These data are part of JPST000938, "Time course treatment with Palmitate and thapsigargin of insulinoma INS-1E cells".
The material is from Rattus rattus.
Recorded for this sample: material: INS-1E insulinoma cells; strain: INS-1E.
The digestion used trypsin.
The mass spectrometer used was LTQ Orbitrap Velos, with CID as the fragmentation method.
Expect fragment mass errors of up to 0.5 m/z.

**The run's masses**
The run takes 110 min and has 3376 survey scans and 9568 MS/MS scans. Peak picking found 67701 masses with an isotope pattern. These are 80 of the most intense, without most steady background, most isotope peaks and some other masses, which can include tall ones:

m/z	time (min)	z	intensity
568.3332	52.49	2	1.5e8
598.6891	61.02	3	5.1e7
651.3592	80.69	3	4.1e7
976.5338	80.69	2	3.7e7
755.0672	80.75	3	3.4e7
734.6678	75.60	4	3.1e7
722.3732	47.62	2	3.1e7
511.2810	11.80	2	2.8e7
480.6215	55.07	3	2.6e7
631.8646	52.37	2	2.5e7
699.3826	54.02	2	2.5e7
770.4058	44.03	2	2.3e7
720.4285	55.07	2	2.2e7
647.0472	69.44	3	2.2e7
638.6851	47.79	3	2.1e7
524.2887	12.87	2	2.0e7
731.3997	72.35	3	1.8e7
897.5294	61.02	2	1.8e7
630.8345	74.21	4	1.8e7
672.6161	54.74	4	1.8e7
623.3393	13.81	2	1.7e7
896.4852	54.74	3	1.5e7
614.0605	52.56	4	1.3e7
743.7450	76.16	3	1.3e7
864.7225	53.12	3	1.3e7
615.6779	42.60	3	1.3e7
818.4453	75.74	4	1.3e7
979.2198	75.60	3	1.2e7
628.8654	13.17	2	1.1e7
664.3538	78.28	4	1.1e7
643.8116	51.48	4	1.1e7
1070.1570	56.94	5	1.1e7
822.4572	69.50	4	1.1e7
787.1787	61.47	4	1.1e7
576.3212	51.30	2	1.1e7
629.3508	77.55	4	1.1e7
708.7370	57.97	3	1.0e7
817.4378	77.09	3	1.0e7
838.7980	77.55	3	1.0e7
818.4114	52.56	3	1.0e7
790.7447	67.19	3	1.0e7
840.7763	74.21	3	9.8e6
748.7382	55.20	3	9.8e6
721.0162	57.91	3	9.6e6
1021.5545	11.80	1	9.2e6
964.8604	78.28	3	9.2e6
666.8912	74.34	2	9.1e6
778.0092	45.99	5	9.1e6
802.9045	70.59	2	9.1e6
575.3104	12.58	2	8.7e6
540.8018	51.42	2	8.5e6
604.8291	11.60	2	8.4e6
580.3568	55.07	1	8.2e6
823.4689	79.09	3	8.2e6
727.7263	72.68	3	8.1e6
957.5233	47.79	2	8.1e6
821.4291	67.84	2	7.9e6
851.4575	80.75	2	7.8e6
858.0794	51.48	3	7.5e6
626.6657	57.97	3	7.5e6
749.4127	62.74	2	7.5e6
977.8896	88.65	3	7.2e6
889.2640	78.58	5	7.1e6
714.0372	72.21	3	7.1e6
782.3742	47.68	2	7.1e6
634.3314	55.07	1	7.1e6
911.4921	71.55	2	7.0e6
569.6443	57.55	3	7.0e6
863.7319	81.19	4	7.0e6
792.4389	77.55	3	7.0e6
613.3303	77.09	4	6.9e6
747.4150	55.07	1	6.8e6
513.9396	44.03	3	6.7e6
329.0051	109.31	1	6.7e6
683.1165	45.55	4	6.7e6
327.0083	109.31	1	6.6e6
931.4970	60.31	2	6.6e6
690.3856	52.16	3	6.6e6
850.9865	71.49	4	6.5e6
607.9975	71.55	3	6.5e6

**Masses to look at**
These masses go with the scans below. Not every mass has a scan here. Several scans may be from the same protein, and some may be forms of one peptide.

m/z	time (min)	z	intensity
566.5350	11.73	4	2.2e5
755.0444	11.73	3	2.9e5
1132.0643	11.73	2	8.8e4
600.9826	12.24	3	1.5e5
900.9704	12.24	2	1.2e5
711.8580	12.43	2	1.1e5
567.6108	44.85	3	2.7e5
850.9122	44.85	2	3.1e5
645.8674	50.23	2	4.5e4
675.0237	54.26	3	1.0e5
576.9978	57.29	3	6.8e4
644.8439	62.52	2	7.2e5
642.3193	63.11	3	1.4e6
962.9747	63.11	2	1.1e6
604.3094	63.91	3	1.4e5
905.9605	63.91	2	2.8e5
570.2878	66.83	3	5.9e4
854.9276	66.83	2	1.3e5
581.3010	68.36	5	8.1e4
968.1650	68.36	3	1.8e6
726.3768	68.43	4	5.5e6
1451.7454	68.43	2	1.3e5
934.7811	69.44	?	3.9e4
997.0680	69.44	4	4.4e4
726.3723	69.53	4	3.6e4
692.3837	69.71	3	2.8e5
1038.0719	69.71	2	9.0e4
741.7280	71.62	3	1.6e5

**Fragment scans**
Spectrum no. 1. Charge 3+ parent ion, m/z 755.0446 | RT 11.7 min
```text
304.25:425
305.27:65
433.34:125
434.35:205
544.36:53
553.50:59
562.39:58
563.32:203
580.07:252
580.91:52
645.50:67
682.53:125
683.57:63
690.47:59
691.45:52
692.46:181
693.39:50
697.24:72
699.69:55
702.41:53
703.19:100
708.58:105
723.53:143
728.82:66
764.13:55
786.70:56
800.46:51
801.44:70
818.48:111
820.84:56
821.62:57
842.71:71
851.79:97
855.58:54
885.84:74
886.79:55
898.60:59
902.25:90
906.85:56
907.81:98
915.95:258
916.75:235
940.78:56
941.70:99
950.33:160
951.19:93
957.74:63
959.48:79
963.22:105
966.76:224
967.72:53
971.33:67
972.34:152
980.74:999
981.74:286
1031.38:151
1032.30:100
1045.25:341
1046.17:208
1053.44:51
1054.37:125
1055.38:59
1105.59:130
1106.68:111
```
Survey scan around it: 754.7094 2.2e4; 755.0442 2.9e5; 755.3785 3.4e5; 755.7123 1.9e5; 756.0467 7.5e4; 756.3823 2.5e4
Marked peaks:
| m/z | ion |
|---|---|
| 980.74 | b13^2 |
| 304.25 | y2 |
| 1045.25 | b14^2 |
| 580.07 | y9^2 or b7-H2O^2 |
| 434.35 | b1 |
| 563.32 | b2 |
| 692.46 | b3 |
| 723.53 | b9^2 |
| 1105.59 | b6 |
| 433.34 | y3 |
| 1106.68 | b6 M+1 |
| 818.48 | y6 |
| 708.58 | y11^2 |
| 851.79 | b11^2 |
| 801.44 | y6-NH3 |
| 645.50 | b8^2 |
| 553.50 | b6^2 |
| 690.47 | y5 |
| 562.39 | y4 |
| 786.70 | y12^2 |
| 800.46 | y6-H2O |
| 693.39 | b3 M+1 |
Plausible peptides:
* (itraq8)-EEERQEALRQQEEER	0.99

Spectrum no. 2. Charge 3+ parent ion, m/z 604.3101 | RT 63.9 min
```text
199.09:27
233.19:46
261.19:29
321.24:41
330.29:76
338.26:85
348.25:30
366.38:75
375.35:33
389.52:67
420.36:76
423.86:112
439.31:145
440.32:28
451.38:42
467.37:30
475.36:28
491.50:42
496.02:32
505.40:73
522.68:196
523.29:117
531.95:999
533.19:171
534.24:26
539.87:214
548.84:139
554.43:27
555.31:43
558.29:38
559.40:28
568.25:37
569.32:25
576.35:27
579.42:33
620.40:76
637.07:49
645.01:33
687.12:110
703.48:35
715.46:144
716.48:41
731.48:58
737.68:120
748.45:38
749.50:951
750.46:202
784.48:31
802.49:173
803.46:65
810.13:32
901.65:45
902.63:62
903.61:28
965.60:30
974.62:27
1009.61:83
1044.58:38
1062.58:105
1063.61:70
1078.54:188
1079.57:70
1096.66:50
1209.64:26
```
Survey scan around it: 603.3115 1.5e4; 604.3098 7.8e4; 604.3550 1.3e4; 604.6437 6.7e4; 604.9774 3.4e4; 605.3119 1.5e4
Marked peaks:
| m/z | ion |
|---|---|
| 531.95 | y8^2 |
| 749.50 | b4 |
| 539.87 | b7-H2O^2 |
| 750.46 | b4 M+1 |
| 1078.54 | b7-H2O |
| 802.49 | y6 |
| 439.31 | y3 |
| 715.46 | y5 |
| 548.84 | b7^2 |
| 737.68 | b10^2 |
| 423.86 | b5^2 |
| 687.12 | b9^2 |
| 1062.58 | y8 |
| 338.26 | y2 |
| 1009.61 | b6 |
| 420.36 | b1 |
| 620.40 | b3 |
| 1079.57 | b7-H2O M+1 |
| 1063.61 | y8 M+1 |
| 803.46 | y6 M+1 |
| 731.48 | b4-H2O |
| 1096.66 | b7 |
| 321.24 | y2-NH3 |
| 716.48 | y5 M+1 |
| 1044.58 | y8-H2O |
| 784.48 | y6-H2O |
| 965.60 | y7 |
| 440.32 | y3 M+1 |
| 1209.64 | b8 |
Plausible peptides:
* (itraq8)-DLSEPYSIYTYR	0.99

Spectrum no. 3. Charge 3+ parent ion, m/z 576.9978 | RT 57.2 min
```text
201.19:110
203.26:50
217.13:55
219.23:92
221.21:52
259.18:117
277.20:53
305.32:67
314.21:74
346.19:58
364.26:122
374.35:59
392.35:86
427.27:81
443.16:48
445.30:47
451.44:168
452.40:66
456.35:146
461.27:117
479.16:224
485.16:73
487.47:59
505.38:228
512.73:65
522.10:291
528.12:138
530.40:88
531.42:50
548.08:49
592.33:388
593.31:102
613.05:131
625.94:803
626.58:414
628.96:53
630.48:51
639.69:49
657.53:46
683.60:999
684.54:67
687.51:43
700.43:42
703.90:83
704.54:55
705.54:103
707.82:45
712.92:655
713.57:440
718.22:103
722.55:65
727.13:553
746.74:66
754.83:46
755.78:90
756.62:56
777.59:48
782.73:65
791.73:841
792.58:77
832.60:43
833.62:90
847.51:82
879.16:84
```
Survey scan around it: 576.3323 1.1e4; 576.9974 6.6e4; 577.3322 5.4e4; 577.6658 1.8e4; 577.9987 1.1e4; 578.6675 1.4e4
Marked peaks:
| m/z | ion |
|---|---|
| 683.60 | b7^2 |
| 791.73 | b9^2 |
| 625.94 | b6^2 |
| 727.13 | b8^2 |
| 592.33 | y5 or b3 |
| 505.38 | b2 |
| 479.16 | y4 |
| 613.05 | y8^2 |
| 364.26 | y3 or a1 |
| 259.18 | y2-H2O |
| 461.27 | y4-H2O |
| 718.22 | b8-H2O^2 |
| 705.54 | b4 |
| 392.35 | b1 |
| 487.47 | b2-H2O |
| 346.19 | y3-H2O |
| 277.20 | y2 |
| 687.51 | b4-H2O |
Plausible peptides:
* (itraq8)-SISLK(itraq8)LDSEE	0.99

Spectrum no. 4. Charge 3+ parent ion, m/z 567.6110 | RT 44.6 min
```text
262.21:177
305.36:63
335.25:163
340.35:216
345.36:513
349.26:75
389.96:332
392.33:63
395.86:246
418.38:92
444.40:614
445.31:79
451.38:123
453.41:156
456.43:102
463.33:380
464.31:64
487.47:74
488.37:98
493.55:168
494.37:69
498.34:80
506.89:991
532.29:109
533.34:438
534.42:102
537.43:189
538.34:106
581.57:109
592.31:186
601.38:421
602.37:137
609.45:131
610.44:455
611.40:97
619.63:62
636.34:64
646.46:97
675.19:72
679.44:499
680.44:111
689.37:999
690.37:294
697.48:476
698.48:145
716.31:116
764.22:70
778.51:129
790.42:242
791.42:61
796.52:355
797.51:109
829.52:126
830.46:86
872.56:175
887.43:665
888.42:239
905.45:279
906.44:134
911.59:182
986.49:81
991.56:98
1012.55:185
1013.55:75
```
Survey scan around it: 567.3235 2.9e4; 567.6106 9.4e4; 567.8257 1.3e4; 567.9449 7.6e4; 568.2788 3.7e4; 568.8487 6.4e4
Marked peaks:
| m/z | ion |
|---|---|
| 689.37 | y5 |
| 506.89 | b7^2 |
| 345.36 | y5^2 |
| 679.44 | b4-H2O |
| 697.48 | b4 |
| 610.44 | b3 |
| 463.33 | b2 or y3 |
| 796.52 | b5 |
| 690.37 | y5 M+1 |
| 905.45 | y7 |
| 395.86 | y6^2 |
| 790.42 | y6 |
| 537.43 | y9-H2O^2 |
| 592.31 | y4 |
| 1012.55 | b7 |
| 911.59 | b6 |
| 335.25 | y2 |
| 453.41 | y7^2 |
| 698.48 | b4 M+1 |
| 906.44 | y7 M+1 |
| 778.51 | b5-H2O |
| 680.44 | b4-H2O M+1 |
| 797.51 | b5 M+1 |
| 456.43 | b6^2 |
| 646.46 | y11-H2O^2 |
| 611.40 | b3 M+1 |
| 986.49 | y8-H2O |
| 1013.55 | b7 M+1 |
| 349.26 | b4^2 |
| 764.22 | b11^2 |
| 392.33 | b1 |
| 791.42 | y6 M+1 |
Plausible peptides:
* (itraq8)-SAFSVDTPEQC(cam)R	0.99

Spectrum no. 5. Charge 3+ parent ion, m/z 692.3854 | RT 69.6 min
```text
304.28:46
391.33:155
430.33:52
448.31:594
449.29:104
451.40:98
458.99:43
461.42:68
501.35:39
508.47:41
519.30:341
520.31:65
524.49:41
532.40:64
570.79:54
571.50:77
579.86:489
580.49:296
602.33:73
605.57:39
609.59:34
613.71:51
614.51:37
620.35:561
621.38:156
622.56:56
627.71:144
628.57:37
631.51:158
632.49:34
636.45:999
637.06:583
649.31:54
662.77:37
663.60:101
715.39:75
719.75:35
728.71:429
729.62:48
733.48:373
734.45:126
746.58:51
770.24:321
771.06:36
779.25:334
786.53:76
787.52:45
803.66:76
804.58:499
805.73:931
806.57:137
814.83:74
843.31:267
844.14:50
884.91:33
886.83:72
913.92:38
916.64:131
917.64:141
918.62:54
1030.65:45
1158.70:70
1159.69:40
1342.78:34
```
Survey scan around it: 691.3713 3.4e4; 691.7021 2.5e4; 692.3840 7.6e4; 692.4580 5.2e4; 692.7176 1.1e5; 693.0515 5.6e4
Marked peaks:
| m/z | ion |
|---|---|
| 636.45 | b10^2 |
| 805.73 | b14-H2O^2 |
| 448.31 | y4 |
| 637.06 | y12^2 |
| 620.35 | y6 |
| 804.58 | y8 |
| 579.86 | b9^2 |
| 728.71 | b12^2 |
| 733.48 | y7 |
| 519.30 | y5 |
| 779.25 | b13^2 |
| 770.24 | b13-H2O^2 |
| 580.49 | y11^2 |
| 843.31 | b15^2 |
| 631.51 | b4 |
| 621.38 | y6 M+1 |
| 391.33 | y3 |
| 917.64 | y9 |
| 916.64 | b7 |
| 734.45 | y7 M+1 |
| 449.29 | y4 M+1 |
| 803.66 | b6 |
| 715.39 | y7-H2O |
| 602.33 | y6-H2O |
| 886.83 | b16^2 |
| 1158.70 | b9 |
| 461.42 | b2 |
| 520.31 | y5 M+1 |
| 532.40 | b3 |
| 918.62 | y9 M+1 |
| 430.33 | y4-H2O |
| 746.58 | b5 |
| 304.28 | y2 |
| 1030.65 | b8 |
| 501.35 | y5-H2O |
| 1342.78 | b11 |
| 632.49 | b4 M+1 |
Plausible peptides:
* (itraq8)-GVAVDGLNQLAITAGSER	0.99

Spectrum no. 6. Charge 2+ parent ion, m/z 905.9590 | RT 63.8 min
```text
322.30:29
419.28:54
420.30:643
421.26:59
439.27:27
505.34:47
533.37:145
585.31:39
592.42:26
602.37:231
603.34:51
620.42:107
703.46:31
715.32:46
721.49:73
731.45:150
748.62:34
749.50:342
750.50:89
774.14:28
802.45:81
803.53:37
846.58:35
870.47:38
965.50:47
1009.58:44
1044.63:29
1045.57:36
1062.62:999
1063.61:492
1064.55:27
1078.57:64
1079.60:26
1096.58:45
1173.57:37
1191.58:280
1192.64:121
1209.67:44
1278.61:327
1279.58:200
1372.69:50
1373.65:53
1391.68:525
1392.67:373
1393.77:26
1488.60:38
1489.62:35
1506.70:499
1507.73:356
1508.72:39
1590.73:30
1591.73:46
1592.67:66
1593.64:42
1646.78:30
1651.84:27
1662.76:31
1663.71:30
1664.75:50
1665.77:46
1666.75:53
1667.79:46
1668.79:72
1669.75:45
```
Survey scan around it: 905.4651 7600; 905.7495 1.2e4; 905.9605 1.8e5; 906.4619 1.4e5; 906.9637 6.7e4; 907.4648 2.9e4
Same neutral mass as scan 2, at another charge and at about the same time. Recurring here: that scan's b6, b7, b8, y3, y5, y6, y7 and y8.
Marked peaks:
| m/z | ion |
|---|---|
| 1062.62 | y8 |
| 420.30 | b1 |
| 1391.68 | y11 |
| 1063.61 | y8 M+1 |
| 1392.67 | y11 M+1 |
| 749.50 | b4 |
| 1278.61 | y10 |
| 1191.58 | y9 |
| 602.37 | y4 or b3-H2O |
| 1279.58 | y10 M+1 |
| 731.45 | b4-H2O |
| 533.37 | b2 |
| 1192.64 | y9 M+1 |
| 620.42 | b3 |
| 750.50 | b4 M+1 |
| 802.45 | y6 |
| 721.49 | a4 |
| 1078.57 | b7-H2O |
| 1373.65 | y11-H2O |
| 1372.69 | b9 |
| 965.50 | y7 |
| 505.34 | a2 |
| 715.32 | y5 |
| 1096.58 | b7 |
| 1209.67 | b8 |
| 1009.58 | b6 |
| 585.31 | y4-NH3 |
| 1173.57 | y9-H2O |
| 803.53 | y6 M+1 |
| 1045.57 | y8-NH3 |
| 846.58 | b5 |
| 1044.63 | y8-H2O |
| 439.27 | y3 |
| 592.42 | a3 |
Plausible peptides:
* (itraq8)-DLSEPYSIYTYR	0.99

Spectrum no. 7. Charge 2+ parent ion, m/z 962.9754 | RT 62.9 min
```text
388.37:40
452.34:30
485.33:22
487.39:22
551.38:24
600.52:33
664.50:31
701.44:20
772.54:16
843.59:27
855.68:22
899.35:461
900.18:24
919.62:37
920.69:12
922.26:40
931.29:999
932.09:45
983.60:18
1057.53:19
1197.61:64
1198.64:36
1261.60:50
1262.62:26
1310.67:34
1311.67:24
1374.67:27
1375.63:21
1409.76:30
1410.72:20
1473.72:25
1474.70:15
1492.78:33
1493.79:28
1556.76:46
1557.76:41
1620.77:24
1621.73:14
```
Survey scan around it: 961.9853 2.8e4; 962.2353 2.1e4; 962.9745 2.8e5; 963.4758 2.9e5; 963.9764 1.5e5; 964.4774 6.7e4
Marked peaks:
| m/z | ion |
|---|---|
| 1261.60 | y11 |
| 664.50 | b3 |
| 452.34 | b1 |
| 843.59 | y7 |
| 1374.67 | y12 |
| 1262.62 | y11 M+1 |
| 1473.72 | y13 |
| 551.38 | b2 |
| 1311.67 | b10 |
| 485.33 | y3 |
| 1375.63 | y12 M+1 |
| 701.44 | y5 |
| 1057.53 | y9 |
| 983.60 | b6 |
| 772.54 | y6 |
| 1474.70 | y13 M+1 |
Plausible peptides:
* (itraq8)-M(ox)VIGM(ox)DVAASEFYR	0.90

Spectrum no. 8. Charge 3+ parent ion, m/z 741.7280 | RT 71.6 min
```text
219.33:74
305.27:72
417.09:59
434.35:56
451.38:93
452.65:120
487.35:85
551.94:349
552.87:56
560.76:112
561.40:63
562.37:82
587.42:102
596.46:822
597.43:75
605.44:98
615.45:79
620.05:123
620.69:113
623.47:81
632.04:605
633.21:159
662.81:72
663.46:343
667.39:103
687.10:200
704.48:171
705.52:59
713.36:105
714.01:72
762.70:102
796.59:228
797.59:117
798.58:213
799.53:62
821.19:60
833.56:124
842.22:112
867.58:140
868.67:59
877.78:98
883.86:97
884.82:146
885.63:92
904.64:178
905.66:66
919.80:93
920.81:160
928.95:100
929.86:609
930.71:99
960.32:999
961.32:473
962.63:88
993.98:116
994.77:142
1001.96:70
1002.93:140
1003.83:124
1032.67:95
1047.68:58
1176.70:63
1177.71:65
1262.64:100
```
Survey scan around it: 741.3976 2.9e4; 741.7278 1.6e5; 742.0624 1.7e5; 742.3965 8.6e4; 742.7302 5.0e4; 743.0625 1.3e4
Marked peaks:
| m/z | ion |
|---|---|
| 596.46 | b9^2 |
| 929.86 | b12^2 |
| 632.04 | b10^2 |
| 551.94 | b8-H2O^2 |
| 798.58 | y4 |
| 687.10 | y10-H2O^2 |
| 904.64 | b6 |
| 704.48 | b4 |
| 920.81 | b12-H2O^2 |
| 833.56 | b5 |
| 993.98 | b13^2 |
| 560.76 | b8^2 |
| 713.36 | b11^2 |
| 587.42 | b3-H2O or b9-H2O^2 |
| 1262.64 | b10 |
| 605.44 | b3 |
| 1032.67 | y6 |
| 487.35 | b7-H2O^2 |
| 219.33 | y2-H2O |
| 905.66 | b6 M+1 |
| 799.53 | y4 M+1 |
| 705.52 | b4 M+1 |
Plausible peptides:
* (itraq8)-NSVVEASEAAYK(itraq8)EAF	0.99

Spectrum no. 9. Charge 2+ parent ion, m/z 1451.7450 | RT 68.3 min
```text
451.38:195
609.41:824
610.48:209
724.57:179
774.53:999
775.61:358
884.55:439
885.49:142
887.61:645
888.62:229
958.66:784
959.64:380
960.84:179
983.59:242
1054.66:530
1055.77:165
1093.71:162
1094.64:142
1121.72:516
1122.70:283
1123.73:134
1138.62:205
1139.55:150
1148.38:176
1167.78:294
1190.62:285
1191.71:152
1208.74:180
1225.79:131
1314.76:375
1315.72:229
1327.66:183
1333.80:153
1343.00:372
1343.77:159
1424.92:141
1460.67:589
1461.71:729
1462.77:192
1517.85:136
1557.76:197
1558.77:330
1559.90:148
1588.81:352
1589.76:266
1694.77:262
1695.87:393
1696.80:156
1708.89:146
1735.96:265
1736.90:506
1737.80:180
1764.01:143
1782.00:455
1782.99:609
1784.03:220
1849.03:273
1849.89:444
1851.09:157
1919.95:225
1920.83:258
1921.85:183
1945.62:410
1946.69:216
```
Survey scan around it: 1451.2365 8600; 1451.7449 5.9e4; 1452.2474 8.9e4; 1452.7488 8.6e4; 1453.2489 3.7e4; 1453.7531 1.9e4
Marked peaks:
| m/z | ion |
|---|---|
| 774.53 | b5 |
| 609.41 | y3 |
| 958.66 | b7 |
| 887.61 | b6 |
| 1782.99 | y14 M+1 |
| 1460.67 | b11 |
| 1054.66 | y7 |
| 1121.72 | b8 |
| 1782.00 | y14 |
| 884.55 | y5 |
| 959.64 | b7 M+1 |
| 1314.76 | y9 |
| 775.61 | b5 M+1 |
| 1588.81 | b13 |
| 1167.78 | y8 |
| 1190.62 | b9-H2O |
| 1122.70 | b8 M+1 |
| 1849.03 | b15 |
| 1589.76 | b13 M+1 |
| 1735.96 | b14 |
| 1920.83 | b16 M+1 |
| 983.59 | y6 |
| 888.62 | b6 M+1 |
| 1315.72 | y9 M+1 |
| 1919.95 | b16 |
| 610.48 | y3 M+1 |
| 1557.76 | y12 |
| 451.38 | y1 |
| 1327.66 | b10-H2O |
| 1208.74 | b9 |
| 724.57 | y4 |
| 1055.77 | y7 M+1 |
| 1093.71 | a8 |
| 1191.71 | b9-H2O M+1 |
| 1764.01 | y14-H2O |
| 885.49 | y5 M+1 |
| 1424.92 | y11-H2O |
| 1517.85 | b12 |
Plausible peptides:
* (itraq8)-GPVTDLAYSHDGAFLAVC(cam)DASK(itraq8)	0.99

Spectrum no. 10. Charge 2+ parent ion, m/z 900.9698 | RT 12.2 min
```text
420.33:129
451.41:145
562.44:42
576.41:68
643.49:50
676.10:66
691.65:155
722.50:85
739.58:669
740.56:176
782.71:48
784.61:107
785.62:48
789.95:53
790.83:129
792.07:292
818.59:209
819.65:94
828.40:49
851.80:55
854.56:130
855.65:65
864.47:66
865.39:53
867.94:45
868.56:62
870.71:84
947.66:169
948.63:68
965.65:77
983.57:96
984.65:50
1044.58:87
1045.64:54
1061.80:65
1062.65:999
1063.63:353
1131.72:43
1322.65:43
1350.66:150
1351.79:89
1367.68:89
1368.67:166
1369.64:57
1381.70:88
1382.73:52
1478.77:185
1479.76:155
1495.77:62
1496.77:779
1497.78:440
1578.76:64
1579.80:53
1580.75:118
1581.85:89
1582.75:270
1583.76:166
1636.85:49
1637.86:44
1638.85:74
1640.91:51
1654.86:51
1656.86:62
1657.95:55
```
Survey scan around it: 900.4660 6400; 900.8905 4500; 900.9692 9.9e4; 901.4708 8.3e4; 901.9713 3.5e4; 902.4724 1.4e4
Marked peaks:
| m/z | ion |
|---|---|
| 1062.65 | b6 |
| 739.58 | y3 |
| 1063.63 | b6 M+1 |
| 818.59 | b4 |
| 740.56 | y3 M+1 |
| 947.66 | b5 |
| 691.65 | y8^2 |
| 1350.66 | b8 |
| 451.41 | y1 |
| 854.56 | y4 |
| 420.33 | b1 |
| 983.57 | y5 |
| 819.65 | b4 M+1 |
| 1351.79 | b8 M+1 |
| 1381.70 | y8 |
| 1044.58 | b6-H2O |
| 722.50 | y3-NH3 |
| 965.65 | y5-H2O |
| 576.41 | b2 |
| 948.63 | b5 M+1 |
| 855.65 | y4 M+1 |
| 1382.73 | y8 M+1 |
| 984.65 | y5 M+1 |
| 1322.65 | a8 |
| 562.44 | y2-NH3 |
Plausible peptides:
* (itraq8)-DRIEEDC(cam)QK(itraq8)	0.99

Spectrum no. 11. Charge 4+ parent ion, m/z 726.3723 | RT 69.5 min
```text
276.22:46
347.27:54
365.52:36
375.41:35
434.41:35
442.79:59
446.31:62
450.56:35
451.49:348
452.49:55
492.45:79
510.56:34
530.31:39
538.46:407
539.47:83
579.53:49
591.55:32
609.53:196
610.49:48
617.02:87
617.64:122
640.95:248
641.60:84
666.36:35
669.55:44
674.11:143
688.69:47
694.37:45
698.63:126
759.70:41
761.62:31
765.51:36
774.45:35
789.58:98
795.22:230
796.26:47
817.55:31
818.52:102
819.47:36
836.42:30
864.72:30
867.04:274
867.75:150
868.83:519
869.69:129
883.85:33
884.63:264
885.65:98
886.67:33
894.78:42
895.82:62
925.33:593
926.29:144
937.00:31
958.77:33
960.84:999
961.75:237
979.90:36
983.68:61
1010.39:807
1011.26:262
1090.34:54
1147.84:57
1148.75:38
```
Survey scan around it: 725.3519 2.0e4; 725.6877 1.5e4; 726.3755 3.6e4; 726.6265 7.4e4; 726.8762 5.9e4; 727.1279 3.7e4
The same neutral mass as scan 9, in a different charge state. Recurring here: scan 9's b5, b7, y1, y3, y5 and y6.
Marked peaks:
| m/z | ion |
|---|---|
| 960.84 | b16^2 |
| 1010.39 | b17^2 |
| 925.33 | b15^2 |
| 868.83 | b14^2 |
| 538.46 | y2 |
| 451.49 | y1 |
| 884.63 | y5 |
| 795.22 | b13^2 |
| 609.53 | y3 |
| 885.65 | y5 M+1 |
| 641.60 | b4-H2O |
| 539.47 | y2 M+1 |
| 983.68 | y6 |
| 1147.84 | b19^2 |
| 452.49 | y1 M+1 |
| 1090.34 | b18^2 |
| 610.49 | y3 M+1 |
| 759.70 | b12^2 |
| 774.45 | b5 |
| 958.77 | b7 |
| 591.55 | y3-H2O |
Plausible peptides:
* (itraq8)-GPVTDLAYSHDGAFLAVC(cam)DASK(itraq8)	0.99

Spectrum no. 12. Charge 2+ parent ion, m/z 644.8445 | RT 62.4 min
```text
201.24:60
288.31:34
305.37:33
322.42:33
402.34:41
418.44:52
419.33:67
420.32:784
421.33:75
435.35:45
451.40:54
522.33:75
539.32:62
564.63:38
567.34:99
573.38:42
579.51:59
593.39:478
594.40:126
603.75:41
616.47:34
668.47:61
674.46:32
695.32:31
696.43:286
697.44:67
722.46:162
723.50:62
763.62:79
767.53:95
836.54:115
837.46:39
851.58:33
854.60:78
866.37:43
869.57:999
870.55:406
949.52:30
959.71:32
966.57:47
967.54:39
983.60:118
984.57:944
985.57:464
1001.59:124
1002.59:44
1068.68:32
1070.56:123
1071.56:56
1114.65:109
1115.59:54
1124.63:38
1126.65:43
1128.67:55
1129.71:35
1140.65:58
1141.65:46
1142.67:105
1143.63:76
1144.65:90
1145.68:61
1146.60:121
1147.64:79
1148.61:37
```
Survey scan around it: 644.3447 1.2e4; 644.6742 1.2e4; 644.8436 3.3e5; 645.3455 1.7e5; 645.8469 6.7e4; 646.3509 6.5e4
Marked peaks:
| m/z | ion |
|---|---|
| 869.57 | y7 |
| 420.32 | b1 |
| 593.39 | y5 |
| 870.55 | y7 M+1 |
| 696.43 | b3 |
| 722.46 | y6 |
| 594.40 | y5 M+1 |
| 1001.59 | b6 |
| 983.60 | b6-H2O |
| 836.54 | b5-H2O |
| 1114.65 | b7 |
| 567.34 | b2 |
| 767.53 | b4 |
| 854.60 | b5 |
| 421.33 | b1 M+1 |
| 522.33 | y4 |
| 697.44 | b3 M+1 |
| 723.50 | y6 M+1 |
| 539.32 | a2 |
| 668.47 | a3 |
| 1115.59 | b7 M+1 |
| 435.35 | y3 |
| 1002.59 | b6 M+1 |
| 837.46 | b5-H2O M+1 |
| 288.31 | y2 |
| 851.58 | y7-H2O |
Plausible peptides:
* (itraq8)-DFEASFIR	0.99

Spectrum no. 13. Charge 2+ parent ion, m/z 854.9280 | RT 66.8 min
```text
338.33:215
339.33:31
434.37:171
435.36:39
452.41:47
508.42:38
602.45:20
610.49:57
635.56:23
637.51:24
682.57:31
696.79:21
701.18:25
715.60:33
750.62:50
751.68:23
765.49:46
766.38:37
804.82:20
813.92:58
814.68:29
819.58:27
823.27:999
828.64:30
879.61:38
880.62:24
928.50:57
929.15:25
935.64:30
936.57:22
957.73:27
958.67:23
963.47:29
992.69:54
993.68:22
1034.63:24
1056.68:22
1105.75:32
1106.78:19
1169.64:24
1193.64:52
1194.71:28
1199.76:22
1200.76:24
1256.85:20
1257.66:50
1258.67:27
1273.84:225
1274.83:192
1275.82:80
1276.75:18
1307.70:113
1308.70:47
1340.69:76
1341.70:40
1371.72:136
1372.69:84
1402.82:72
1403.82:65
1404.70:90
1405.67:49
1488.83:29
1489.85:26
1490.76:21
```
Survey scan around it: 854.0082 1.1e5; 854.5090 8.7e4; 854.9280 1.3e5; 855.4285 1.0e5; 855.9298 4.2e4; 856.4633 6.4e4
Marked peaks:
| m/z | ion |
|---|---|
| 338.33 | y2 |
| 1371.72 | b9 |
| 1372.69 | b9 M+1 |
| 1257.66 | y10 |
| 452.41 | b1 |
| 682.57 | b3 |
| 1258.67 | y10 M+1 |
| 1169.64 | b7 |
| 1056.68 | b6 |
| 1256.85 | b8 |
Plausible peptides:
* (itraq8)-FTEM(ox)NLLSDYR	0.90

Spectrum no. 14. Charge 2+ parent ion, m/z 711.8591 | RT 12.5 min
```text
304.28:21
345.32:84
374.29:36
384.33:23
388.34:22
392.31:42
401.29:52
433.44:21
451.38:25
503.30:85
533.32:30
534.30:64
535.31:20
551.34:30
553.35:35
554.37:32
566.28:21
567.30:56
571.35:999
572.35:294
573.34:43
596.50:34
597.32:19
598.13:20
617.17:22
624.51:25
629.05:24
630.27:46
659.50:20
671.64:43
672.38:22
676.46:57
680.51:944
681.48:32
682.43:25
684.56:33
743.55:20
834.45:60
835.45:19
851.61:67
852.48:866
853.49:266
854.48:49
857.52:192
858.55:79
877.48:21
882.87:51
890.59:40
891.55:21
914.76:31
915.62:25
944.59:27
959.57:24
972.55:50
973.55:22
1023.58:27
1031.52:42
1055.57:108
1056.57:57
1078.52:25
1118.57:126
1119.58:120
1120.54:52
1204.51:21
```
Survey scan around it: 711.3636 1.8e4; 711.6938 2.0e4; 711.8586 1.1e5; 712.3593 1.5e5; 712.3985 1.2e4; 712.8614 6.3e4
Marked peaks:
| m/z | ion |
|---|---|
| 571.35 | y5 |
| 680.51 | b5 |
| 852.48 | b7 |
| 572.35 | y5 M+1 |
| 853.49 | b7 M+1 |
| 857.52 | y9 |
| 1118.57 | b10-NH3 |
| 345.32 | y3 |
| 858.55 | y9 M+1 |
| 834.45 | b7-H2O |
| 1031.52 | y11 |
| 392.31 | b1 |
| 553.35 | y5-H2O |
| 681.48 | b5 M+1 |
| 944.59 | y10 |
| 451.38 | a2 |
| 1078.52 | b9 |
| 743.55 | y7 |
Plausible peptides:
* (itraq8)-SSSGGGDPEGLR	0.99

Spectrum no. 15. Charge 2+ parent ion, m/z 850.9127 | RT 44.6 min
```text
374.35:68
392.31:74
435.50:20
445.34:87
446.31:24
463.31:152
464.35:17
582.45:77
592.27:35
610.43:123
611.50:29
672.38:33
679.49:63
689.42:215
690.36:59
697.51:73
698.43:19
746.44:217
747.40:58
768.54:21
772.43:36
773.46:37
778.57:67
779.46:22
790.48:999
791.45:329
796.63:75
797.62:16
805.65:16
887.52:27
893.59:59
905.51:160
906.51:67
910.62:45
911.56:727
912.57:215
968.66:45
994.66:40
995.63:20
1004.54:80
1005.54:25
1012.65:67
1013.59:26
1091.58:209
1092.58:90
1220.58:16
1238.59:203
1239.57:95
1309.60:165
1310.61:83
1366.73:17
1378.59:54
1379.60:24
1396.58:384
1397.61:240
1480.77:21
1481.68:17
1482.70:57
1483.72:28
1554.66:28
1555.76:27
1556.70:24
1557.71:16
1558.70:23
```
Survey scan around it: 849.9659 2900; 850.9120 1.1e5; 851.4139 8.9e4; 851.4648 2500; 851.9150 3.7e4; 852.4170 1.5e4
The same neutral mass as scan 4, at another charge and at about the same time. The peaks in common include that scan's b4, b5, b6, b7, y4, y5, y6 and y7.
Marked peaks:
| m/z | ion |
|---|---|
| 790.48 | y6 |
| 911.56 | b6 |
| 791.45 | y6 M+1 |
| 912.57 | b6 M+1 |
| 689.42 | y5 |
| 1091.58 | y9 |
| 1238.59 | y10 |
| 1309.60 | y11 |
| 905.51 | y7 |
| 463.31 | y3 or b2 |
| 610.43 | b3 |
| 1239.57 | y10 M+1 |
| 1092.58 | y9 M+1 |
| 445.34 | b2-H2O |
| 1310.61 | y11 M+1 |
| 1004.54 | y8 |
| 582.45 | a3 |
| 796.63 | b5 |
| 392.31 | b1 |
| 697.51 | b4 |
| 778.57 | b5-H2O |
| 1012.65 | b7 |
| 906.51 | y7 M+1 |
| 679.49 | b4-H2O |
| 893.59 | b6-H2O |
| 690.36 | y5 M+1 |
| 994.66 | b7-H2O |
| 773.46 | y6-NH3 |
| 772.43 | y6-H2O |
| 592.27 | y4 |
| 672.38 | y5-NH3 |
| 611.50 | b3 M+1 |
| 887.52 | y7-H2O |
| 1013.59 | b7 M+1 |
| 1005.54 | y8 M+1 |
| 768.54 | a5 |
| 995.63 | b7-H2O M+1 |
| 435.50 | a2 |
| 698.43 | b4 M+1 |
| 1366.73 | b10 |
| 1220.58 | y10-H2O |
| 797.62 | b5 M+1 |
Plausible peptides:
* (itraq8)-SAFSVDTPEQC(cam)R	0.99

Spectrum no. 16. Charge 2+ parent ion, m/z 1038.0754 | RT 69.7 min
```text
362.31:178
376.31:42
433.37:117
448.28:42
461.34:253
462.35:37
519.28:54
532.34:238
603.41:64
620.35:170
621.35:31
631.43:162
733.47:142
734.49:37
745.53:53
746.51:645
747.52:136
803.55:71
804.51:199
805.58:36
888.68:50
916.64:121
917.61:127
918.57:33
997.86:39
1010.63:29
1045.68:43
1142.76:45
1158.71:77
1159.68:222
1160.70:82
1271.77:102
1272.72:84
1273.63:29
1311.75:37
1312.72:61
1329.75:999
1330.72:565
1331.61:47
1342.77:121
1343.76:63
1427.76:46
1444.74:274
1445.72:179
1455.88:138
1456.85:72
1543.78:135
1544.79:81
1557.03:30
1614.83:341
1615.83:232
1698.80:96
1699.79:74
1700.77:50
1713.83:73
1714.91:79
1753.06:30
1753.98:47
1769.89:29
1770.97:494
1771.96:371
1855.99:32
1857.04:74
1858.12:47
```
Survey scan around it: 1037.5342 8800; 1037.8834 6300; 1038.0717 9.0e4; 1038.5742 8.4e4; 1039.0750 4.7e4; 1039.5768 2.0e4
The same neutral mass as scan 5, in a different charge state and at about the same time. The peaks in common include scan 5's b9, b11, y4, y5, y6, y7, y8 and y9.
Marked peaks:
| m/z | ion |
|---|---|
| 1329.75 | y13 |
| 746.51 | b5 |
| 1330.72 | y13 M+1 |
| 1614.83 | y16 |
| 1444.74 | y14 |
| 461.34 | b2 |
| 532.34 | b3 |
| 1615.83 | y16 M+1 |
| 1159.68 | y11 |
| 804.51 | y8 |
| 1445.72 | y14 M+1 |
| 362.31 | b1 |
| 620.35 | y6 |
| 631.43 | b4 |
| 733.47 | y7 |
| 1455.88 | b12 |
| 747.52 | b5 M+1 |
| 1543.78 | y15 |
| 917.61 | y9 |
| 916.64 | b7 |
| 1342.77 | b11 |
| 433.37 | a2 |
| 1271.77 | b10 |
| 1272.72 | y12 |
| 1160.70 | y11 M+1 |
| 1544.79 | y15 M+1 |
| 1714.91 | y17 M+1 |
| 1158.71 | b9 |
| 1713.83 | y17 |
| 1456.85 | b12 M+1 |
| 803.55 | b6 |
| 603.41 | a4 |
| 1343.76 | b11 M+1 |
| 1312.72 | y13-NH3 |
| 519.28 | y5 |
| 888.68 | a7 |
| 1753.98 | b16-H2O |
| 1427.76 | y14-NH3 |
| 1142.76 | y11-NH3 |
| 1045.68 | y10 |
| 448.28 | y4 |
| 734.49 | y7 M+1 |
| 1311.75 | y13-H2O |
| 462.35 | b2 M+1 |
| 805.58 | y8 M+1 |
| 918.57 | y9 M+1 |
| 621.35 | y6 M+1 |
| 1557.03 | b13 |
| 1273.63 | y12 M+1 |
Plausible peptides:
* (itraq8)-GVAVDGLNQLAITAGSER	0.99

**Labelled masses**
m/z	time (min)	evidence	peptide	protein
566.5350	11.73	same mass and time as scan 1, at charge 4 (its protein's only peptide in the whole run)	(itraq8)-EEERQEALRQQEEER	Cplx2 (rests on one peptide)
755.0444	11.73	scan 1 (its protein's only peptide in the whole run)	(itraq8)-EEERQEALRQQEEER	Cplx2 (rests on one peptide)
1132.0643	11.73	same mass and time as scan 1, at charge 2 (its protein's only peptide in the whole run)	(itraq8)-EEERQEALRQQEEER	Cplx2 (rests on one peptide)
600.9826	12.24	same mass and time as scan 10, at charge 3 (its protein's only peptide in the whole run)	(itraq8)-DRIEEDC(cam)QK(itraq8)	Myd88 (rests on one peptide)
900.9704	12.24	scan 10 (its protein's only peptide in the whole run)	(itraq8)-DRIEEDC(cam)QK(itraq8)	Myd88 (rests on one peptide)
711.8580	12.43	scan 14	(itraq8)-SSSGGGDPEGLR	Mthfd1l
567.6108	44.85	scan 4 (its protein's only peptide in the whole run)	(itraq8)-SAFSVDTPEQC(cam)R	Gemin5 (rests on one peptide)
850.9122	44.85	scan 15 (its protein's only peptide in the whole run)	(itraq8)-SAFSVDTPEQC(cam)R	Gemin5 (rests on one peptide)
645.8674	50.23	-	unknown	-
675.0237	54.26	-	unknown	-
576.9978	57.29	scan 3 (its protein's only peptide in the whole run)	(itraq8)-SISLK(itraq8)LDSEE	Pitpnm1 (rests on one peptide)
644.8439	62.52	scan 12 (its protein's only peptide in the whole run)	(itraq8)-DFEASFIR	Rcl1 (rests on one peptide)
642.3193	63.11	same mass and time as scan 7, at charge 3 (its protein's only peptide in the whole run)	(itraq8)-M(ox)VIGM(ox)DVAASEFYR	Eno2 (rests on one peptide)
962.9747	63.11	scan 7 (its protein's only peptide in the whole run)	(itraq8)-M(ox)VIGM(ox)DVAASEFYR	Eno2 (rests on one peptide)
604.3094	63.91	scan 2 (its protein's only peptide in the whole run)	(itraq8)-DLSEPYSIYTYR	Naa30 (rests on one peptide)
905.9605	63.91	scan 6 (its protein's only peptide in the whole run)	(itraq8)-DLSEPYSIYTYR	Naa30 (rests on one peptide)
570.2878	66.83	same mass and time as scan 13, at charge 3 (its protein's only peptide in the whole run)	(itraq8)-FTEM(ox)NLLSDYR	Znhit6 (rests on one peptide)
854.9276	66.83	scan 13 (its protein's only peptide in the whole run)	(itraq8)-FTEM(ox)NLLSDYR	Znhit6 (rests on one peptide)
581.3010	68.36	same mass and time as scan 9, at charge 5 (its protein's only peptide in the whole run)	(itraq8)-GPVTDLAYSHDGAFLAVC(cam)DASK(itraq8)	Wdr1 (rests on one peptide)
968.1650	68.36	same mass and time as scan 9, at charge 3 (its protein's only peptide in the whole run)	(itraq8)-GPVTDLAYSHDGAFLAVC(cam)DASK(itraq8)	Wdr1 (rests on one peptide)
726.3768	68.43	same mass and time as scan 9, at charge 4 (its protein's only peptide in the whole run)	(itraq8)-GPVTDLAYSHDGAFLAVC(cam)DASK(itraq8)	Wdr1 (rests on one peptide)
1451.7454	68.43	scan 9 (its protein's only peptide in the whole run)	(itraq8)-GPVTDLAYSHDGAFLAVC(cam)DASK(itraq8)	Wdr1 (rests on one peptide)
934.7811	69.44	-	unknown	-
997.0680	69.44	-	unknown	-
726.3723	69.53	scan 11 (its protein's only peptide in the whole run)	(itraq8)-GPVTDLAYSHDGAFLAVC(cam)DASK(itraq8)	Wdr1 (rests on one peptide)
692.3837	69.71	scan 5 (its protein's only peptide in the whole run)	(itraq8)-GVAVDGLNQLAITAGSER	Wdr36 (rests on one peptide)
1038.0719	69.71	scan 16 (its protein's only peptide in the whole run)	(itraq8)-GVAVDGLNQLAITAGSER	Wdr36 (rests on one peptide)
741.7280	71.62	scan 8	(itraq8)-NSVVEASEAAYK(itraq8)EAF	Ywhah